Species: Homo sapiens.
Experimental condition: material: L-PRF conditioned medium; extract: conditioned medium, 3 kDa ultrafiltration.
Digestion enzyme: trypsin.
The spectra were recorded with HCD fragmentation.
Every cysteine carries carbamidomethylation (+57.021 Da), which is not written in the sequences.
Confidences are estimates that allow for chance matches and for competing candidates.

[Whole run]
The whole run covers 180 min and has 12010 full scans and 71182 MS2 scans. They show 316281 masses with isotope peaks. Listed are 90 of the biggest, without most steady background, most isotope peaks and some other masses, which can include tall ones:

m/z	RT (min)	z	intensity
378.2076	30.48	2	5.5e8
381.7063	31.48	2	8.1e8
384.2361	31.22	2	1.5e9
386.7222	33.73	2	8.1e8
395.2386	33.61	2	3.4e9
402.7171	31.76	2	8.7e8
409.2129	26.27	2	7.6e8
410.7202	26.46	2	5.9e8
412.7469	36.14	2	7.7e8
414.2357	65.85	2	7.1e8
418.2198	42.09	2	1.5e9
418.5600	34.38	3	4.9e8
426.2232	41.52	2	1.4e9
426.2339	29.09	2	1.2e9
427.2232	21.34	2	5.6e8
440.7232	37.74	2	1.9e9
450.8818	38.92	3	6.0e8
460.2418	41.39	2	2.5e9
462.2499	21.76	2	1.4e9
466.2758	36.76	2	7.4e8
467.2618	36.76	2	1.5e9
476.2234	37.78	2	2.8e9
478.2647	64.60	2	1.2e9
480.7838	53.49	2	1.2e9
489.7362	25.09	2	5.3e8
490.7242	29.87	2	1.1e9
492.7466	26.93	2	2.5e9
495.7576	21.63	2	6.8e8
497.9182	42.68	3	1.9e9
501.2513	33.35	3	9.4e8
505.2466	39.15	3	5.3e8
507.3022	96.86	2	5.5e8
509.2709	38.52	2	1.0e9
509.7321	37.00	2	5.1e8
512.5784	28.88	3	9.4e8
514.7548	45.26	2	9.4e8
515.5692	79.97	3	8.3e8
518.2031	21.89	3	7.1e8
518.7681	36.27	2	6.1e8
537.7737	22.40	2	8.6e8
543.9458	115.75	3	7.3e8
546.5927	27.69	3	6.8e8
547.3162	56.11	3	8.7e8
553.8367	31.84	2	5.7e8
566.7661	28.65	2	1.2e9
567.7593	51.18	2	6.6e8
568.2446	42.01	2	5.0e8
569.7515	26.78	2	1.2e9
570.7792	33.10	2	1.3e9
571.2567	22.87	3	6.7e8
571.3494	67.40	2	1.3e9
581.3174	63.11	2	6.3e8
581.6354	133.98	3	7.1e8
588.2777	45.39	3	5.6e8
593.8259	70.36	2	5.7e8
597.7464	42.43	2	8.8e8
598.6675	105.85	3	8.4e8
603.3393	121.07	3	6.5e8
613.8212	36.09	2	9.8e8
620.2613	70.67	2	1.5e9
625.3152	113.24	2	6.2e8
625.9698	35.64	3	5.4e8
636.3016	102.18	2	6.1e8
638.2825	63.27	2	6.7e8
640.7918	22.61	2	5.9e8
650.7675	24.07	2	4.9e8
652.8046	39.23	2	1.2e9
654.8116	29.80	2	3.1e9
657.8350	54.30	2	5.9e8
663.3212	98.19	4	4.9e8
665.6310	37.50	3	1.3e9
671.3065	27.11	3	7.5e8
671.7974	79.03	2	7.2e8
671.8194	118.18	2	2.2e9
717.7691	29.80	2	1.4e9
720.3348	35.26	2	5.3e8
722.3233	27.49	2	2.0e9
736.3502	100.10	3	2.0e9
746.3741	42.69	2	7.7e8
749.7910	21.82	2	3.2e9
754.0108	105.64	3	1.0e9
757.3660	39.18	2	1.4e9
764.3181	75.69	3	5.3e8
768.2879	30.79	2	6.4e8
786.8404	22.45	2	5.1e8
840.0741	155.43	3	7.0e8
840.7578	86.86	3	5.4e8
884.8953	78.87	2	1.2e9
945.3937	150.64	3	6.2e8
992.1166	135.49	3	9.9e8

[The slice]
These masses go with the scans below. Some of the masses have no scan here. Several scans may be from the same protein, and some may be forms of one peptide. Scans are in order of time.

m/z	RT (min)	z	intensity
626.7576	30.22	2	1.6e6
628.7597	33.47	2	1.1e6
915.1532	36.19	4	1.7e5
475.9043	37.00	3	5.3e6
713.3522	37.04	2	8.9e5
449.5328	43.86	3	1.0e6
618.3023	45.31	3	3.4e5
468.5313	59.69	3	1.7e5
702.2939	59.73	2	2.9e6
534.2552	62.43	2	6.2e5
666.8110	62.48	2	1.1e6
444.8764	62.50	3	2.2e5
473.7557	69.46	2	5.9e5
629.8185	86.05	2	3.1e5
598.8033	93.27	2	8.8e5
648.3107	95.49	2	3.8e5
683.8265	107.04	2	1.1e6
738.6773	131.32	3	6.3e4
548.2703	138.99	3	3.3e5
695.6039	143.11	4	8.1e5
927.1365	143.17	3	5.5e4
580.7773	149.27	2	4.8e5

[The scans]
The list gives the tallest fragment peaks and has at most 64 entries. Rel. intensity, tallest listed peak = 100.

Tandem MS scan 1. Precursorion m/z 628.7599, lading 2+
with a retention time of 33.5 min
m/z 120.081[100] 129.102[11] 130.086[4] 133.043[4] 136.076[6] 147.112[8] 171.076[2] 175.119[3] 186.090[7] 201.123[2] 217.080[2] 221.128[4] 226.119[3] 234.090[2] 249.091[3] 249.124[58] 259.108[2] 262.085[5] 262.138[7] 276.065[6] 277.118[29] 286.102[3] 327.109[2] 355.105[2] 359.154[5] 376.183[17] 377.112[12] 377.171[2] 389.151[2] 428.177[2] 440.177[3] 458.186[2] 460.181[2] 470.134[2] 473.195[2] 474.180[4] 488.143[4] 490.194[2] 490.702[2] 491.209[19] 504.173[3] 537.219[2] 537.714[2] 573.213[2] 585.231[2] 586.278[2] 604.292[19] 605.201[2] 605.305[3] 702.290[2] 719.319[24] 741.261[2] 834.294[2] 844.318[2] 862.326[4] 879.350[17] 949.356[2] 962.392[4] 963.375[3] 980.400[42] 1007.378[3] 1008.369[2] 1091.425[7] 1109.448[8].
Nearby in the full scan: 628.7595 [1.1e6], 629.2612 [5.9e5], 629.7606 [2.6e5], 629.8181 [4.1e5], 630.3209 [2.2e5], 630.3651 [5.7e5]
Proposed peptide: FETCDLDNDK
Probability: 99%
Protein: SPARC (SPARC, P09486)
Peak labels:
y(1) 147.11
y(2) 262.14
y(3) 376.18
y(4) 491.21
y(5) 604.29
y(6) 719.32
y(7) 879.35
y(7)++ 440.18
y(8) 980.40
y(8)++ 490.70
y(9) 1109.45
b(2) 277.12
y(1)-H2O 129.10
y(1)-NH3 130.09
y(3)-NH3 359.15
y(4)-H2O 473.20
y(4)-NH3 474.18
y(5)-H2O 586.28
y(6)-NH3 702.29
y(7)-NH3 862.33
y(8)-H2O 962.39
y(8)-NH3 963.38
y(9)-H2O 1091.43
b(2)-H2O 259.11
a(2) 249.12
internal-TC-CO 234.09
internal-TC 262.09
internal-CD 276.07
internal-TCD 377.11
internal-CDL 389.15
internal-DLDN 458.19
internal-TCDL 490.19
internal-CDLD 504.17
imm(F) 120.08
imm(C(cam)) 133.04

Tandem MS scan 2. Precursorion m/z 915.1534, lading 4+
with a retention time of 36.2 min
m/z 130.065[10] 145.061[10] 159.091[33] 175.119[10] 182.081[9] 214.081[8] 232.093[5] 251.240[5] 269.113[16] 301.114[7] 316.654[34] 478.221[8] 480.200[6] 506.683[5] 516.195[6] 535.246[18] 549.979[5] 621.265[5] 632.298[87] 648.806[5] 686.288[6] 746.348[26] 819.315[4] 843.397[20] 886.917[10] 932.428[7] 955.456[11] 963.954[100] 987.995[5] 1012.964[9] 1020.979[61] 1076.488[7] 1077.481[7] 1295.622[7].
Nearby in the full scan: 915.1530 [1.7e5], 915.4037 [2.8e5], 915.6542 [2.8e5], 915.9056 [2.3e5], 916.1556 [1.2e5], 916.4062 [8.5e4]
Proposed peptide: no reliable match

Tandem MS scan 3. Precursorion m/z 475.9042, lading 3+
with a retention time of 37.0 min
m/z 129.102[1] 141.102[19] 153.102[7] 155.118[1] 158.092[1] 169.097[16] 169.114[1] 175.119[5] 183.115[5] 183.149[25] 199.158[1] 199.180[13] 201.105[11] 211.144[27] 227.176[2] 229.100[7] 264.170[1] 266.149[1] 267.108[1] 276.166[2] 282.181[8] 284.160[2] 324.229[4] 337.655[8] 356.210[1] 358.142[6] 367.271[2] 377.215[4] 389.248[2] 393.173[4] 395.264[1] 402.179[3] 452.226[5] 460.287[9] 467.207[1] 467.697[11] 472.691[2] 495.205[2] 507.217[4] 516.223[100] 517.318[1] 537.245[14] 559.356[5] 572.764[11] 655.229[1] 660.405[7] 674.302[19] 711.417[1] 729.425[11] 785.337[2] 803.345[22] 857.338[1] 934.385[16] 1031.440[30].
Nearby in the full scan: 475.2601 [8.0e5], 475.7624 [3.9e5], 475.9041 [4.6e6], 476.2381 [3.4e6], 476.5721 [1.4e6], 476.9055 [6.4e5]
Proposed peptide: APLIPMEHCTTR
Probability: 99%
Protein: SPARC (SPARC, P09486)
Peak labels:
y(1) 175.12
y(2) 276.17
y(3) 377.22
y(4) 537.25
y(5) 674.30
y(5)++ 337.66
y(6) 803.35
y(6)++ 402.18
y(7) 934.39
y(7)++ 467.70
y(8) 1031.44
y(8)++ 516.22
y(9)++ 572.76
y(11)+++ 452.23
b(2) 169.10
b(3) 282.18
b(4) 395.26
y(1)-NH3 158.09
y(6)-H2O 785.34
y(6)-H2O++ 393.17
y(8)-H2O++ 507.22
b(3)-H2O 264.17
a(2) 141.10
a(4) 367.27
internal-PL-CO 183.15
internal-LI-CO 199.18
internal-PM-CO 201.11
internal-PL 211.14
internal-LI 227.18
internal-PM 229.10
internal-EH 267.11
internal-PLI 324.23
internal-PME 358.14
internal-PMEH 495.21
internal-PMEHC 655.23

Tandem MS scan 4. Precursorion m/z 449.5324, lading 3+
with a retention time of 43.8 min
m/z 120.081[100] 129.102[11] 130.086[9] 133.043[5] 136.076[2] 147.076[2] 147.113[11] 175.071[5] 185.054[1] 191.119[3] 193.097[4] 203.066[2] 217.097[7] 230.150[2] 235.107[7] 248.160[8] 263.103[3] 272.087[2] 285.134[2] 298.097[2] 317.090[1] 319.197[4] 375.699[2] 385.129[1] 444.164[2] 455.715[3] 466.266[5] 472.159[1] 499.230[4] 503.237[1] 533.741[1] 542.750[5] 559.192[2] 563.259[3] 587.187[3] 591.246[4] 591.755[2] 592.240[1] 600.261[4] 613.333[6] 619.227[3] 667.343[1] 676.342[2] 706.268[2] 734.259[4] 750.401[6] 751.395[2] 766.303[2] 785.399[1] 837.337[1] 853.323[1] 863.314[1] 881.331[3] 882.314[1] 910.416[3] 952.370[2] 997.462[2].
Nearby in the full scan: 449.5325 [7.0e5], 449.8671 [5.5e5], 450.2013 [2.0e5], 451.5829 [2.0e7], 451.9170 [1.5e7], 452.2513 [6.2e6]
Proposed peptide: FDSSCHFFATK
Probability: 99%
Protein: SPARC (SPARC, P09486)
Peak labels:
y(1) 147.11
y(2) 248.16
y(3) 319.20
y(4) 466.27
y(5) 613.33
y(6) 750.40
y(6)++ 375.70
y(7) 910.42
y(7)++ 455.72
y(8) 997.46
y(8)++ 499.23
y(9)++ 542.75
y(10)++ 600.26
b(2) 263.10
b(6) 734.26
b(7) 881.33
y(1)-H2O 129.10
y(1)-NH3 130.09
y(2)-H2O 230.15
y(9)-H2O++ 533.74
y(10)-NH3++ 591.76
b(7)-H2O 863.31
a(2) 235.11
internal-SS-CO 147.08
internal-SS 175.07
internal-DS-H2O 185.05
internal-DS 203.07
internal-HF 285.13
internal-CH 298.10
internal-SCH 385.13
internal-SSCH 472.16
internal-HFFA 503.24
imm(F) 120.08
imm(C(cam)) 133.04

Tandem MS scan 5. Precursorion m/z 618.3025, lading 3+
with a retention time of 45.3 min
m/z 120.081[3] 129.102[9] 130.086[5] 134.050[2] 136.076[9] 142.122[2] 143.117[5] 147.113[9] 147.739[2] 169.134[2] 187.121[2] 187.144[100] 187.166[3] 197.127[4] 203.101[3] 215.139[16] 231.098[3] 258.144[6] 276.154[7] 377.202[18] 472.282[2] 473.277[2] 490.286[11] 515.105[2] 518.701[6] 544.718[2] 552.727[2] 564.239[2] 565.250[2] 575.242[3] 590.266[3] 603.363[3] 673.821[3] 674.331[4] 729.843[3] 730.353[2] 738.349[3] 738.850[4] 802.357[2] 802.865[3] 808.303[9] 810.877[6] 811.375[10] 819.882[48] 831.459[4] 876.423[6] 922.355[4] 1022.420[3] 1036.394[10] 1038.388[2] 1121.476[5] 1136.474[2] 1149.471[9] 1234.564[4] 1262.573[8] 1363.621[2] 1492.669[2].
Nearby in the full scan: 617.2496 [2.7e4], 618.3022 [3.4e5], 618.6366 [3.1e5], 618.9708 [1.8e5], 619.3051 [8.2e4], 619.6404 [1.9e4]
Proposed peptide: TLYERDEDNNLLTEK
Probability: 99%
Protein: SPARC (SPARC, P09486)
Peak labels:
y(1) 147.11
y(2) 276.15
y(3) 377.20
y(4) 490.29
y(5) 603.36
y(7) 831.46
y(11)++ 673.82
y(12)++ 738.35
y(13)++ 819.88
y(14)++ 876.42
b(2) 215.14
b(9) 1136.47
b(11) 1363.62
b(12)++ 738.85
y(1)-H2O 129.10
y(1)-NH3 130.09
y(2)-H2O 258.14
y(4)-H2O 472.28
y(13)-H2O++ 810.88
y(13)-NH3++ 811.38
b(2)-H2O 197.13
b(12)-H2O++ 729.84
a(2) 187.14
internal-TE-CO 203.10
internal-TE 231.10
internal-YERD 564.24
imm(Y) 136.08

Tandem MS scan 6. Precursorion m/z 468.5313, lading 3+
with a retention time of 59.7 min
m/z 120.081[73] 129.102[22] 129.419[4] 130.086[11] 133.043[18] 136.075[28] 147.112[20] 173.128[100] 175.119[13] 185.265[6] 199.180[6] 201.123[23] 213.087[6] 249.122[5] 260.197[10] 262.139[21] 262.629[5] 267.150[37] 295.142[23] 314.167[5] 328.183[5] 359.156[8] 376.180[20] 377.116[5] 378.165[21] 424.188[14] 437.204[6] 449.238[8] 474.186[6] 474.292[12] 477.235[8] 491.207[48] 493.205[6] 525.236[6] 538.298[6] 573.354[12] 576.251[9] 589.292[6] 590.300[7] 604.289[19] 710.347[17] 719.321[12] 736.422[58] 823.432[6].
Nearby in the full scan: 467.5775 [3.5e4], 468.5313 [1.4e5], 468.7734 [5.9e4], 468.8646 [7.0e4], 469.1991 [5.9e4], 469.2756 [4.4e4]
Compared with scan 1, the neutral mass is about 147.07 Da heavier. Shared peaks include that scan's y(1), y(2), y(3), y(4), y(5) and y(6). Moved by the same mass: scan 1's b(2) to 424.19 (b(3) here).
Proposed peptide: FFETCDLDNDK
Probability: 99%
Protein: SPARC (SPARC, P09486)
Peak labels:
y(1) 147.11
y(2) 262.14
y(3) 376.18
y(4) 491.21
y(5) 604.29
y(6) 719.32
b(2) 295.14
b(3) 424.19
b(4) 525.24
y(1)-H2O 129.10
y(1)-NH3 130.09
y(3)-NH3 359.16
y(4)-NH3 474.19
a(2) 267.15
internal-FET 378.17
imm(F) 120.08
imm(C(cam)) 133.04

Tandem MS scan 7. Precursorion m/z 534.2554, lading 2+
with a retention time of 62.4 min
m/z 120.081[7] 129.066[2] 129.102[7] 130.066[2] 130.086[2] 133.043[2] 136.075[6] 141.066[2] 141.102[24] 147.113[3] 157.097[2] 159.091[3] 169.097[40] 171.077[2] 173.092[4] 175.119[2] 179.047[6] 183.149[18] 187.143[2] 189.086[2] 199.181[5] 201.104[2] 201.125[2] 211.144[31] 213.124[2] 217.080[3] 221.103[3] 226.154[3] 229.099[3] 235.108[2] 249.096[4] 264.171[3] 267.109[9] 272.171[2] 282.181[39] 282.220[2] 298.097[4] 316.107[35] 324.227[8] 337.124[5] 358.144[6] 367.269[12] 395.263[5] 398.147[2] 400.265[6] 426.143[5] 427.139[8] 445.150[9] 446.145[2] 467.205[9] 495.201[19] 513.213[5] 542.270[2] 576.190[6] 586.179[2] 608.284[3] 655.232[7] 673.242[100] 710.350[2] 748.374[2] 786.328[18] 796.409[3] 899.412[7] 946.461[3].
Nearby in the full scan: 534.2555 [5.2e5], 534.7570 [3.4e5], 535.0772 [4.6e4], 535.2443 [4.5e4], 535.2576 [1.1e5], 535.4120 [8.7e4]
Against scan 3, this peptide measures about 358.19 Da lighter. Shared peaks include scan 3's b(2), b(3) and b(4). Moved by the same mass: scan 3's y(4) to 179.05 (y(1) here), y(5) to 316.11 (y(2) here), y(6) to 445.15 (y(3) here), y(7) to 576.19 (y(4) here), y(8) to 673.24 (y(5) here).
Proposed peptide: APLIPMEHC
Probability: 99%
Protein: SPARC (SPARC, P09486)
Peak labels:
y(1) 179.05
y(2) 316.11
y(3) 445.15
y(4) 576.19
y(5) 673.24
y(5)++ 337.12
y(6) 786.33
y(7) 899.41
b(2) 169.10
b(3) 282.18
b(4) 395.26
y(2)-H2O 298.10
y(3)-H2O 427.14
y(5)-H2O 655.23
b(3)-H2O 264.17
a(2) 141.10
a(4) 367.27
internal-PL-CO 183.15
internal-PM-CO 201.10
internal-PL 211.14
internal-PM 229.10
internal-EH-H2O 249.10
internal-EH 267.11
internal-PLI 324.23
internal-PME 358.14
internal-MEH 398.15
internal-PMEH 495.20
imm(C(cam)) 133.04

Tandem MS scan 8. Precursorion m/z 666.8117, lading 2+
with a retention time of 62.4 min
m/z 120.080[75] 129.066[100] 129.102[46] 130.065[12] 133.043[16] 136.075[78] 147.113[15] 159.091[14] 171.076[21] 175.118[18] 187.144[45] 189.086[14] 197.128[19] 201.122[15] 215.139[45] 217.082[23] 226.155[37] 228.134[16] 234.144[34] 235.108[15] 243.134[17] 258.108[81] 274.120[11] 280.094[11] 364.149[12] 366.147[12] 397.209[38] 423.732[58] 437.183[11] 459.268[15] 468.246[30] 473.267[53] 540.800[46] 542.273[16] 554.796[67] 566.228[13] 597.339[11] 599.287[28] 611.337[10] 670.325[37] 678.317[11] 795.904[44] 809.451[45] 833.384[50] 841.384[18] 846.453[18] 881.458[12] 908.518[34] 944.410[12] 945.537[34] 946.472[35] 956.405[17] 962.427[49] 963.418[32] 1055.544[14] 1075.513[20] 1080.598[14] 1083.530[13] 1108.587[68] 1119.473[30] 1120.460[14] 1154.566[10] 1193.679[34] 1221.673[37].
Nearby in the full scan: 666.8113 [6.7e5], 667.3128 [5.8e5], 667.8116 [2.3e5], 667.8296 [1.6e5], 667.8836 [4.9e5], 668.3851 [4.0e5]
Proposed peptide: GAEIEYAMAYSK
Probability: 99%
Protein: Myeloid-derived growth factor (MYDGF, Q969H8)
Peak labels:
y(1) 147.11
y(2) 234.14
y(3) 397.21
y(4) 468.25
y(5) 599.29
y(6) 670.33
y(7) 833.38
y(8) 962.43
y(9) 1075.51
b(2) 129.07
b(3) 258.11
y(1)-H2O 129.10
y(8)-H2O 944.41
internal-AMA 274.12
internal-EYA 364.15
internal-YAM 366.15
internal-YAMA 437.18
imm(Y) 136.08

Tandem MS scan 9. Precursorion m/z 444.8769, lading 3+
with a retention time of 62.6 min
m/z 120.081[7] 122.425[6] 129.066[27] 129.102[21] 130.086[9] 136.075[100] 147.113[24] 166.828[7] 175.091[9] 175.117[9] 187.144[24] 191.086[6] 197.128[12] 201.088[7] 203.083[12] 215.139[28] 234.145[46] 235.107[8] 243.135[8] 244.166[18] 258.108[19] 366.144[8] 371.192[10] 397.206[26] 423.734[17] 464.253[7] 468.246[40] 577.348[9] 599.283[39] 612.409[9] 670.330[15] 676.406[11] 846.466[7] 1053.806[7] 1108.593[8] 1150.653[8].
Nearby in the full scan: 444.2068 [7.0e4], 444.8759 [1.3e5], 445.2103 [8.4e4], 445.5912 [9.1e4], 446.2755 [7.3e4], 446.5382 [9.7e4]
The same neutral mass as scan 8, at another charge and at about the same time. Shared peaks include scan 8's b(2), b(3), y(1), y(2), y(3), y(4) and y(5).
Proposed peptide: GAEIEYAMAYSK
Probability: 99%
Protein: Myeloid-derived growth factor (MYDGF, Q969H8)
Peak labels:
y(1) 147.11
y(2) 234.15
y(3) 397.21
y(4) 468.25
y(5) 599.28
b(2) 129.07
b(3) 258.11
b(4) 371.19
y(1)-H2O 129.10
y(1)-NH3 130.09
internal-AM-CO 175.09
internal-AE 201.09
internal-AM 203.08
internal-EI-CO 215.14
internal-YA 235.11
internal-EI 243.14
imm(Y) 136.08

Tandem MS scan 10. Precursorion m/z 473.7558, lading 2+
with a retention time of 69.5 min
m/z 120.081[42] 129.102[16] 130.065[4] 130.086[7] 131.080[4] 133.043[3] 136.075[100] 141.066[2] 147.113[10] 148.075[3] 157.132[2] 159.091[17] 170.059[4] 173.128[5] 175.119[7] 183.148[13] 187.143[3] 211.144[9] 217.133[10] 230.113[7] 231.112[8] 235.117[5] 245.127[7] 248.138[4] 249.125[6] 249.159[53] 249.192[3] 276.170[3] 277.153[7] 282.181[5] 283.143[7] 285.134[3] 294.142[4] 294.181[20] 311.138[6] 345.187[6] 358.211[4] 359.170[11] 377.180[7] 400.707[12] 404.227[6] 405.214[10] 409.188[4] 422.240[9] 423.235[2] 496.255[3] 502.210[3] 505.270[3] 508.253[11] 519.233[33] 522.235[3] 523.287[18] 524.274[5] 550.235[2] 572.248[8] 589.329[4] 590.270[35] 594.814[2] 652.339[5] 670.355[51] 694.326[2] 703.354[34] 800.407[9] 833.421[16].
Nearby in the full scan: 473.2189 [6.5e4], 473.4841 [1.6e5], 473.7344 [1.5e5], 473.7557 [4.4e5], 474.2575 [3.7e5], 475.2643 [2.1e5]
Proposed peptide: LYFTQFK
Probability: 99%
Protein: Myeloid-derived growth factor (MYDGF, Q969H8)
Peak labels:
y(1) 147.11
y(2) 294.18
y(3) 422.24
y(4) 523.29
y(5) 670.36
y(6) 833.42
b(2) 277.15
y(1)-H2O 129.10
y(1)-NH3 130.09
y(2)-H2O 276.17
y(3)-H2O 404.23
y(3)-NH3 405.21
y(5)-H2O 652.34
a(2) 249.16
internal-TQ 230.11
internal-FT-H2O 231.11
internal-FT 249.13
internal-YF-CO 283.14
internal-YF 311.14
internal-FTQ-H2O 359.17
internal-FTQ 377.18
imm(F) 120.08
imm(Y) 136.08

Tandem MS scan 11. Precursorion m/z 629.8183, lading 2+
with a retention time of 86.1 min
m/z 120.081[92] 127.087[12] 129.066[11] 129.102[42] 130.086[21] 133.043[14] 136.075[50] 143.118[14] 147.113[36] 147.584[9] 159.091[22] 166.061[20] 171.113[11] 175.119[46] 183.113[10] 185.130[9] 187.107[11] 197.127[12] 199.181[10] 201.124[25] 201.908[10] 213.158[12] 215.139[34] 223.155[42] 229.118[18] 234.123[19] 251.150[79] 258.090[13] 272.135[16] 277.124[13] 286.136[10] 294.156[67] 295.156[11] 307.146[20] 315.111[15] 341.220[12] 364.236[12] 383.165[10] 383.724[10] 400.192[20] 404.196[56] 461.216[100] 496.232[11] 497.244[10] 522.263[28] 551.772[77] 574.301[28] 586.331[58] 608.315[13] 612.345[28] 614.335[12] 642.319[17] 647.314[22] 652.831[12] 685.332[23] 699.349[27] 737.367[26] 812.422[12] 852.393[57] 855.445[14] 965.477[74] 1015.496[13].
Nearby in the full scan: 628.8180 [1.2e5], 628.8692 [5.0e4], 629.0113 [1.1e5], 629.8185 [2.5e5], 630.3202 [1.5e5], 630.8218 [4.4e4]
Proposed peptide: (carb)-LHLDYIGPCK
Probability: 85%
Protein: SPARC (SPARC, P09486)
Peak labels:
y(1) 147.11
y(2) 307.15
y(3) 404.20
y(4) 461.22
y(5) 574.30
y(6) 737.37
y(7) 852.39
y(8) 965.48
y(9)++ 551.77
b(2) 294.16
b(4) 522.26
b(5) 685.33
b(7) 855.45
y(1)-NH3 130.09
a(1) 129.10
internal-IG-CO 143.12
internal-IG 171.11
internal-LD-CO 201.12
internal-HL-CO 223.16
internal-LD 229.12
internal-HL 251.15
internal-PC 258.09
internal-GPC 315.11
imm(C(cam)) 133.04
imm(Y) 136.08

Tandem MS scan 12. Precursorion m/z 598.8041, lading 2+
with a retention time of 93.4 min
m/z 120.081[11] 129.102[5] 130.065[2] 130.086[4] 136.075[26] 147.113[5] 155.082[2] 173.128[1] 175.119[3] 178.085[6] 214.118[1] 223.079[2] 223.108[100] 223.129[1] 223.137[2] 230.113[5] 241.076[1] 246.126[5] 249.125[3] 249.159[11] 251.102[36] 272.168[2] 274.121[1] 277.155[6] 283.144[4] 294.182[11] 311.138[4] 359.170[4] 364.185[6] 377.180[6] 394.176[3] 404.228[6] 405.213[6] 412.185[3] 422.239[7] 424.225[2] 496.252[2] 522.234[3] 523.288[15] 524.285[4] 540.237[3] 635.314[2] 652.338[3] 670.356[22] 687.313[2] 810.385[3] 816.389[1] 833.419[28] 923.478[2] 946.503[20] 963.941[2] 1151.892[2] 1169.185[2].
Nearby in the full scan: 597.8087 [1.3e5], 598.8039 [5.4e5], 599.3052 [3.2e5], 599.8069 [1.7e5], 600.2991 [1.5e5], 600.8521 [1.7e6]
Against scan 10, this peptide measures about 250.10 Da heavier. Shared peaks include scan 10's y(1), y(2), y(3), y(4), y(5) and y(6).
Proposed peptide: SYLYFTQFK
Probability: 99%
Protein: Myeloid-derived growth factor (MYDGF, Q969H8)
Peak labels:
y(1) 147.11
y(2) 294.18
y(3) 422.24
y(4) 523.29
y(5) 670.36
y(6) 833.42
y(7) 946.50
b(2) 251.10
b(3) 364.19
y(1)-H2O 129.10
y(1)-NH3 130.09
y(2)-NH3 277.16
y(3)-H2O 404.23
y(3)-NH3 405.21
y(6)-NH3 816.39
a(2) 223.11
internal-TQ 230.11
internal-FT 249.13
internal-YF-CO 283.14
internal-YF 311.14
internal-FTQ-H2O 359.17
internal-FTQ 377.18
internal-YFT-H2O 394.18
internal-YFT 412.19
internal-LYF 424.23
imm(F) 120.08
imm(Y) 136.08

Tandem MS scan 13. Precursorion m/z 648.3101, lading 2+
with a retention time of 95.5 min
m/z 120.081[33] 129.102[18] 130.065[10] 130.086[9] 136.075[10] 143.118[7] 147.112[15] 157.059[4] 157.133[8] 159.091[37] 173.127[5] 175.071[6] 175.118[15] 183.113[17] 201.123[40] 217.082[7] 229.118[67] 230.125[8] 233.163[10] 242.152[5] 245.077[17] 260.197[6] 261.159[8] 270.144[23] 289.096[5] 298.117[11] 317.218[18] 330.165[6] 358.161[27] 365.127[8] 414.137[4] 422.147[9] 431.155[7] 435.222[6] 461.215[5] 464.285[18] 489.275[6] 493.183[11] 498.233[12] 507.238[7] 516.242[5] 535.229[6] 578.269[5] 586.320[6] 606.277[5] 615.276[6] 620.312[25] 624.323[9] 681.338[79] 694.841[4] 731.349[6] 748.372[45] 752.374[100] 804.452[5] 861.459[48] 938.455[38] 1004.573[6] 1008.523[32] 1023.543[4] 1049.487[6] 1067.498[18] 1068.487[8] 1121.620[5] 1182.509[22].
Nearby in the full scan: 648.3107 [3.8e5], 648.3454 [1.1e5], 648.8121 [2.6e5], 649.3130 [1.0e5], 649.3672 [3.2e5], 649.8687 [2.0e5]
Proposed peptide: LDEWAGCFGIK
Probability: 99%
Protein: SPARC (SPARC, P09486)
Peak labels:
y(1) 147.11
y(2) 260.20
y(3) 317.22
y(4) 464.29
y(5) 624.32
y(6) 681.34
y(7) 752.37
y(8) 938.46
y(9) 1067.50
b(2) 229.12
b(3) 358.16
b(5) 615.28
y(1)-H2O 129.10
y(1)-NH3 130.09
y(8)-NH3++ 461.22
y(9)-H2O 1049.49
a(2) 201.12
a(3) 330.17
internal-DE-CO 217.08
internal-DE 245.08
internal-AGC 289.10
internal-GCF 365.13
internal-GCFG 422.15
internal-DEW 431.16
imm(F) 120.08
imm(W) 159.09

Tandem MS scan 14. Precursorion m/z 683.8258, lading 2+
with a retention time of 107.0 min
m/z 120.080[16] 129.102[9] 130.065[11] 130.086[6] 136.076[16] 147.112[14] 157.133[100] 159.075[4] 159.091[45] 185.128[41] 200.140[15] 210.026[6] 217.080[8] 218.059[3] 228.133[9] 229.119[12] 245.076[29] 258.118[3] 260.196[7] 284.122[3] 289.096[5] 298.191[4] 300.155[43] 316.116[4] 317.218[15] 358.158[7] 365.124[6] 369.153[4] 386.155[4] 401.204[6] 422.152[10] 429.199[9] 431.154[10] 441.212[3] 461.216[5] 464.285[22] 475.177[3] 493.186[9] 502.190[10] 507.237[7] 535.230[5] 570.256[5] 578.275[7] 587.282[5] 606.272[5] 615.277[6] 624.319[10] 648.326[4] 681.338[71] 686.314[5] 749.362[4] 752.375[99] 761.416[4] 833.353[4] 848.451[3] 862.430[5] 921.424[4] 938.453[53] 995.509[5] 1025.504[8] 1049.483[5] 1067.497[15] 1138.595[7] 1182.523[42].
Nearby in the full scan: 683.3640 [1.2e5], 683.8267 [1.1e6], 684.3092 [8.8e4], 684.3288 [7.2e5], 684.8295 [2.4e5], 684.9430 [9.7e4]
Compared with scan 13, the neutral mass is about 71.03 Da heavier. The peaks in common include scan 13's y(2), y(3), y(4), y(5), y(6), y(7), y(8) and y(9). Shifted by that mass: scan 13's b(2) to 300.16 (b(3) here), b(3) to 429.20 (b(4) here), b(5) to 686.31 (b(6) here).
Proposed peptide: ALDEWAGCFGIK
Probability: 99%
Protein: SPARC (SPARC, P09486)
Peak labels:
y(1) 147.11
y(2) 260.20
y(3) 317.22
y(4) 464.29
y(5) 624.32
y(6) 681.34
y(7) 752.38
y(8) 938.45
y(9) 1067.50
y(10) 1182.52
b(2) 185.13
b(3) 300.16
b(4) 429.20
b(5) 615.28
b(6) 686.31
y(1)-H2O 129.10
y(1)-NH3 130.09
y(8)-NH3 921.42
y(8)-NH3++ 461.22
y(9)-H2O 1049.48
a(2) 157.13
a(4) 401.20
a(5) 587.28
internal-DE-CO 217.08
internal-GC 218.06
internal-LD 229.12
internal-DE 245.08
internal-AGC 289.10
internal-LDE 358.16
internal-GCF 365.12
internal-GCFG 422.15
internal-DEW 431.15
internal-WAGC 475.18
internal-DEWA 502.19
imm(F) 120.08
imm(W) 159.09

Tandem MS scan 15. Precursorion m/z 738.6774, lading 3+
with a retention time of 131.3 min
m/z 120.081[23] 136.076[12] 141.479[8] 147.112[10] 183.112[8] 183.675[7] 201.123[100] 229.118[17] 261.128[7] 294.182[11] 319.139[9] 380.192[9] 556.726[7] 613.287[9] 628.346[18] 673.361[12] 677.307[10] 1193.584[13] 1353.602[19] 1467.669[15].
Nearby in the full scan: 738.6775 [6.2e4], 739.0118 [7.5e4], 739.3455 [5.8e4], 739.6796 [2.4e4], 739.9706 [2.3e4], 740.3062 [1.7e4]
Proposed peptide: DLNSNGFICDYELHELFK
Probability: 90%
Protein: Plastin-3 (PLS3, P13797)
Peak labels:
y(1) 147.11
y(2) 294.18
y(5) 673.36
y(9) 1193.58
y(10) 1353.60
y(10)++ 677.31
b(2) 229.12
a(2) 201.12
internal-NGF 319.14
internal-ELH 380.19
imm(F) 120.08
imm(Y) 136.08

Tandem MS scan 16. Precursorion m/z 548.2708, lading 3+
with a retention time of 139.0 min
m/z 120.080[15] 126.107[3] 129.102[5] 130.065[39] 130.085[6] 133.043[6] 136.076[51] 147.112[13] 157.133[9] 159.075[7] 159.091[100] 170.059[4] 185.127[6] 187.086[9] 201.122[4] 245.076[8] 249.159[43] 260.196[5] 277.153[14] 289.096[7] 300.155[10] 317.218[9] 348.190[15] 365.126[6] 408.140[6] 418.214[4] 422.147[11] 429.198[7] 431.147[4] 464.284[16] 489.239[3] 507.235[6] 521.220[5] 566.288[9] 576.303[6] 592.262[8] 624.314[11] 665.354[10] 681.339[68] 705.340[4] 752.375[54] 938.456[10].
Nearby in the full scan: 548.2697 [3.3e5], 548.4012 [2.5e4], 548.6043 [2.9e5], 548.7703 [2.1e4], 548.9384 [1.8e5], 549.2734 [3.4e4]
Relative to scan 14, this peptide measures about 276.15 Da heavier. The peaks in common include scan 14's y(1), y(2), y(3), y(4), y(5), y(6), y(7) and y(8). Shifted by that mass: that scan's b(3) to 576.30 (b(5) here), b(4) to 705.34 (b(6) here).
Proposed peptide: YIALDEWAGCFGIK
Probability: 99%
Protein: SPARC (SPARC, P09486)
Peak labels:
y(1) 147.11
y(2) 260.20
y(3) 317.22
y(4) 464.28
y(5) 624.31
y(6) 681.34
y(7) 752.38
y(8) 938.46
b(2) 277.15
b(3) 348.19
b(5) 576.30
b(6) 705.34
y(1)-H2O 129.10
y(1)-NH3 130.09
a(2) 249.16
internal-IA-CO 157.13
internal-IA 185.13
internal-DE 245.08
internal-AGC 289.10
internal-ALD 300.16
internal-GCF 365.13
internal-GCFG 422.15
internal-ALDE 429.20
imm(F) 120.08
imm(C(cam)) 133.04
imm(Y) 136.08
imm(W) 159.09

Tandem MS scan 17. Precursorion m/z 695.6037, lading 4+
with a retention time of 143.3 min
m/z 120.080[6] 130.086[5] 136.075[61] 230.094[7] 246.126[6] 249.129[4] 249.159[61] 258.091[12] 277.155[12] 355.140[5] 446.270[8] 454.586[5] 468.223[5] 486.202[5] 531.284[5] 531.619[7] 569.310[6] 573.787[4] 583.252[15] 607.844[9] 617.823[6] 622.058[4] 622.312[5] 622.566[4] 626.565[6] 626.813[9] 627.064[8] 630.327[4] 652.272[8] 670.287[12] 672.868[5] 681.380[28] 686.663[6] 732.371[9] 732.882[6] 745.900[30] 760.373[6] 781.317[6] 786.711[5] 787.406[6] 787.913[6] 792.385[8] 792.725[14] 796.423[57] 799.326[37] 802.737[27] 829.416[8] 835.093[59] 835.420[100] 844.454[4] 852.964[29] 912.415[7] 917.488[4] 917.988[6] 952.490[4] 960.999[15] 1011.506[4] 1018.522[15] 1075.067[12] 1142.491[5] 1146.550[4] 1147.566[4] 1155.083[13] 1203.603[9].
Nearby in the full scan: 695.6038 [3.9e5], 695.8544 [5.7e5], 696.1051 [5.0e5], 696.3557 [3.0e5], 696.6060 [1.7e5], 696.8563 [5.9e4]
Proposed peptide: YIPPCLDSELTEFPLRMRDWLK
Probability: 99%
Protein: SPARC (SPARC, P09486)
Peak labels:
y(3) 446.27
y(9)++ 607.84
y(10)++ 681.38
y(10)+++ 454.59
y(11)++ 745.90
y(12)++ 796.42
y(12)+++ 531.28
y(13)++ 852.96
y(14)++ 917.49
y(15)++ 961.00
y(16)++ 1018.52
y(17)++ 1075.07
y(18)++ 1155.08
y(19)++ 1203.60
y(19)+++ 802.74
y(20)+++ 835.09
y(20)++++ 626.57
b(2) 277.16
y(1)-NH3 130.09
y(10)-NH3++ 672.87
y(12)-H2O++ 787.41
y(12)-NH3++ 787.91
y(13)-NH3++ 844.45
y(15)-NH3++ 952.49
y(18)-NH3++ 1146.55
a(2) 249.16
internal-PC-CO 230.09
internal-PC 258.09
internal-PPC 355.14
internal-PCLD 486.20
internal-PPCLD 583.25
internal-PPCLDS 670.29
imm(F) 120.08
imm(Y) 136.08
y(12)+++ iso1 531.62
y(20)++++ iso1 626.81
y(20)++++ iso2 627.06
y(20)+++ iso1 835.42
y(14)++ iso1 917.99

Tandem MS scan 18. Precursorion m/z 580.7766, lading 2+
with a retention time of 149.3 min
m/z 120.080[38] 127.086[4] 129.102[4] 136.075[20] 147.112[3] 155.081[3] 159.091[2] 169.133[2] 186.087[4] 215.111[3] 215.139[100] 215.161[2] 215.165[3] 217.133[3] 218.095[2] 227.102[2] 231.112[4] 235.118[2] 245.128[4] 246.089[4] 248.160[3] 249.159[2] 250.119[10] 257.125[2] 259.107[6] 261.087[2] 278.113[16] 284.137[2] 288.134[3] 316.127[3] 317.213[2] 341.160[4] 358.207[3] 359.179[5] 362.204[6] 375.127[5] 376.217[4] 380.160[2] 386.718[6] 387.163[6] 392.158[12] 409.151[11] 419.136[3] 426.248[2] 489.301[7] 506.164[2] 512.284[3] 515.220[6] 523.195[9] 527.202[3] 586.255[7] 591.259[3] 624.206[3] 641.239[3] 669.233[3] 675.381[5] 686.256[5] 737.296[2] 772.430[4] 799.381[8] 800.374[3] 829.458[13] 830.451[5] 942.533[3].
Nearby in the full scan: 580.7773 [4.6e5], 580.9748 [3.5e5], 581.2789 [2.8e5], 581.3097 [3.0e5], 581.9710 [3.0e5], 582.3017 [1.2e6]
Proposed peptide: NYNMYIFPV
Probability: 99%
Protein: SPARC (SPARC, P09486)
Peak labels:
y(2) 215.14
y(3) 362.20
b(2) 278.11
b(3) 392.16
b(4) 523.20
b(5) 686.26
b(2)-NH3 261.09
b(3)-NH3 375.13
b(4)-NH3 506.16
b(5)-NH3 669.23
a(2) 250.12
internal-FP-CO 217.13
internal-NM-CO 218.10
internal-FP 245.13
internal-NM 246.09
internal-YNM 409.15
imm(F) 120.08
imm(Y) 136.08

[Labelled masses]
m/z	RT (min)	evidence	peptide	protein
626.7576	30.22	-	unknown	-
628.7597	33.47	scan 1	FETCDLDNDK	SPARC
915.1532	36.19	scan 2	unknown	-
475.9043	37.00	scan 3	APLIPMEHCTTR	SPARC
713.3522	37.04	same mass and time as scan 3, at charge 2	APLIPMEHCTTR	SPARC
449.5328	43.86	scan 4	FDSSCHFFATK	SPARC
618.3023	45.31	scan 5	TLYERDEDNNLLTEK	SPARC
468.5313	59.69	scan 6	FFETCDLDNDK	SPARC
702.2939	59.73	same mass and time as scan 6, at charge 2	FFETCDLDNDK	SPARC
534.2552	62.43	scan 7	APLIPMEHC	SPARC
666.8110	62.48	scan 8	GAEIEYAMAYSK	MYDGF
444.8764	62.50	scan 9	GAEIEYAMAYSK	MYDGF
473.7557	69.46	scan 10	LYFTQFK	MYDGF
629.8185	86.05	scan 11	(carb)-LHLDYIGPCK	SPARC
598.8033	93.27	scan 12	SYLYFTQFK	MYDGF
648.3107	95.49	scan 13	LDEWAGCFGIK	SPARC
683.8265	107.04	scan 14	ALDEWAGCFGIK	SPARC
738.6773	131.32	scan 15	DLNSNGFICDYELHELFK	PLS3
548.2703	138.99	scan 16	YIALDEWAGCFGIK	SPARC
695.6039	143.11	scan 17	YIPPCLDSELTEFPLRMRDWLK	SPARC
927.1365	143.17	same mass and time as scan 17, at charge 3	YIPPCLDSELTEFPLRMRDWLK	SPARC
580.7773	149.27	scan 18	NYNMYIFPV	SPARC

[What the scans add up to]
- Scans 1, 3, 4, 5, 6, 7, 11, 13, 14, 16, 17 and 18: 12 peptides of SPARC (SPARC, P09486). These scans cover residues 119-129, 141-172, 177-191, 223-231 and 257-293 of its 303 residues.
- Scans 8, 9, 10 and 12: 3 peptides of Myeloid-derived growth factor (MYDGF, Q969H8). These scans cover residues 101-109 and 114-125 of its 173 residues.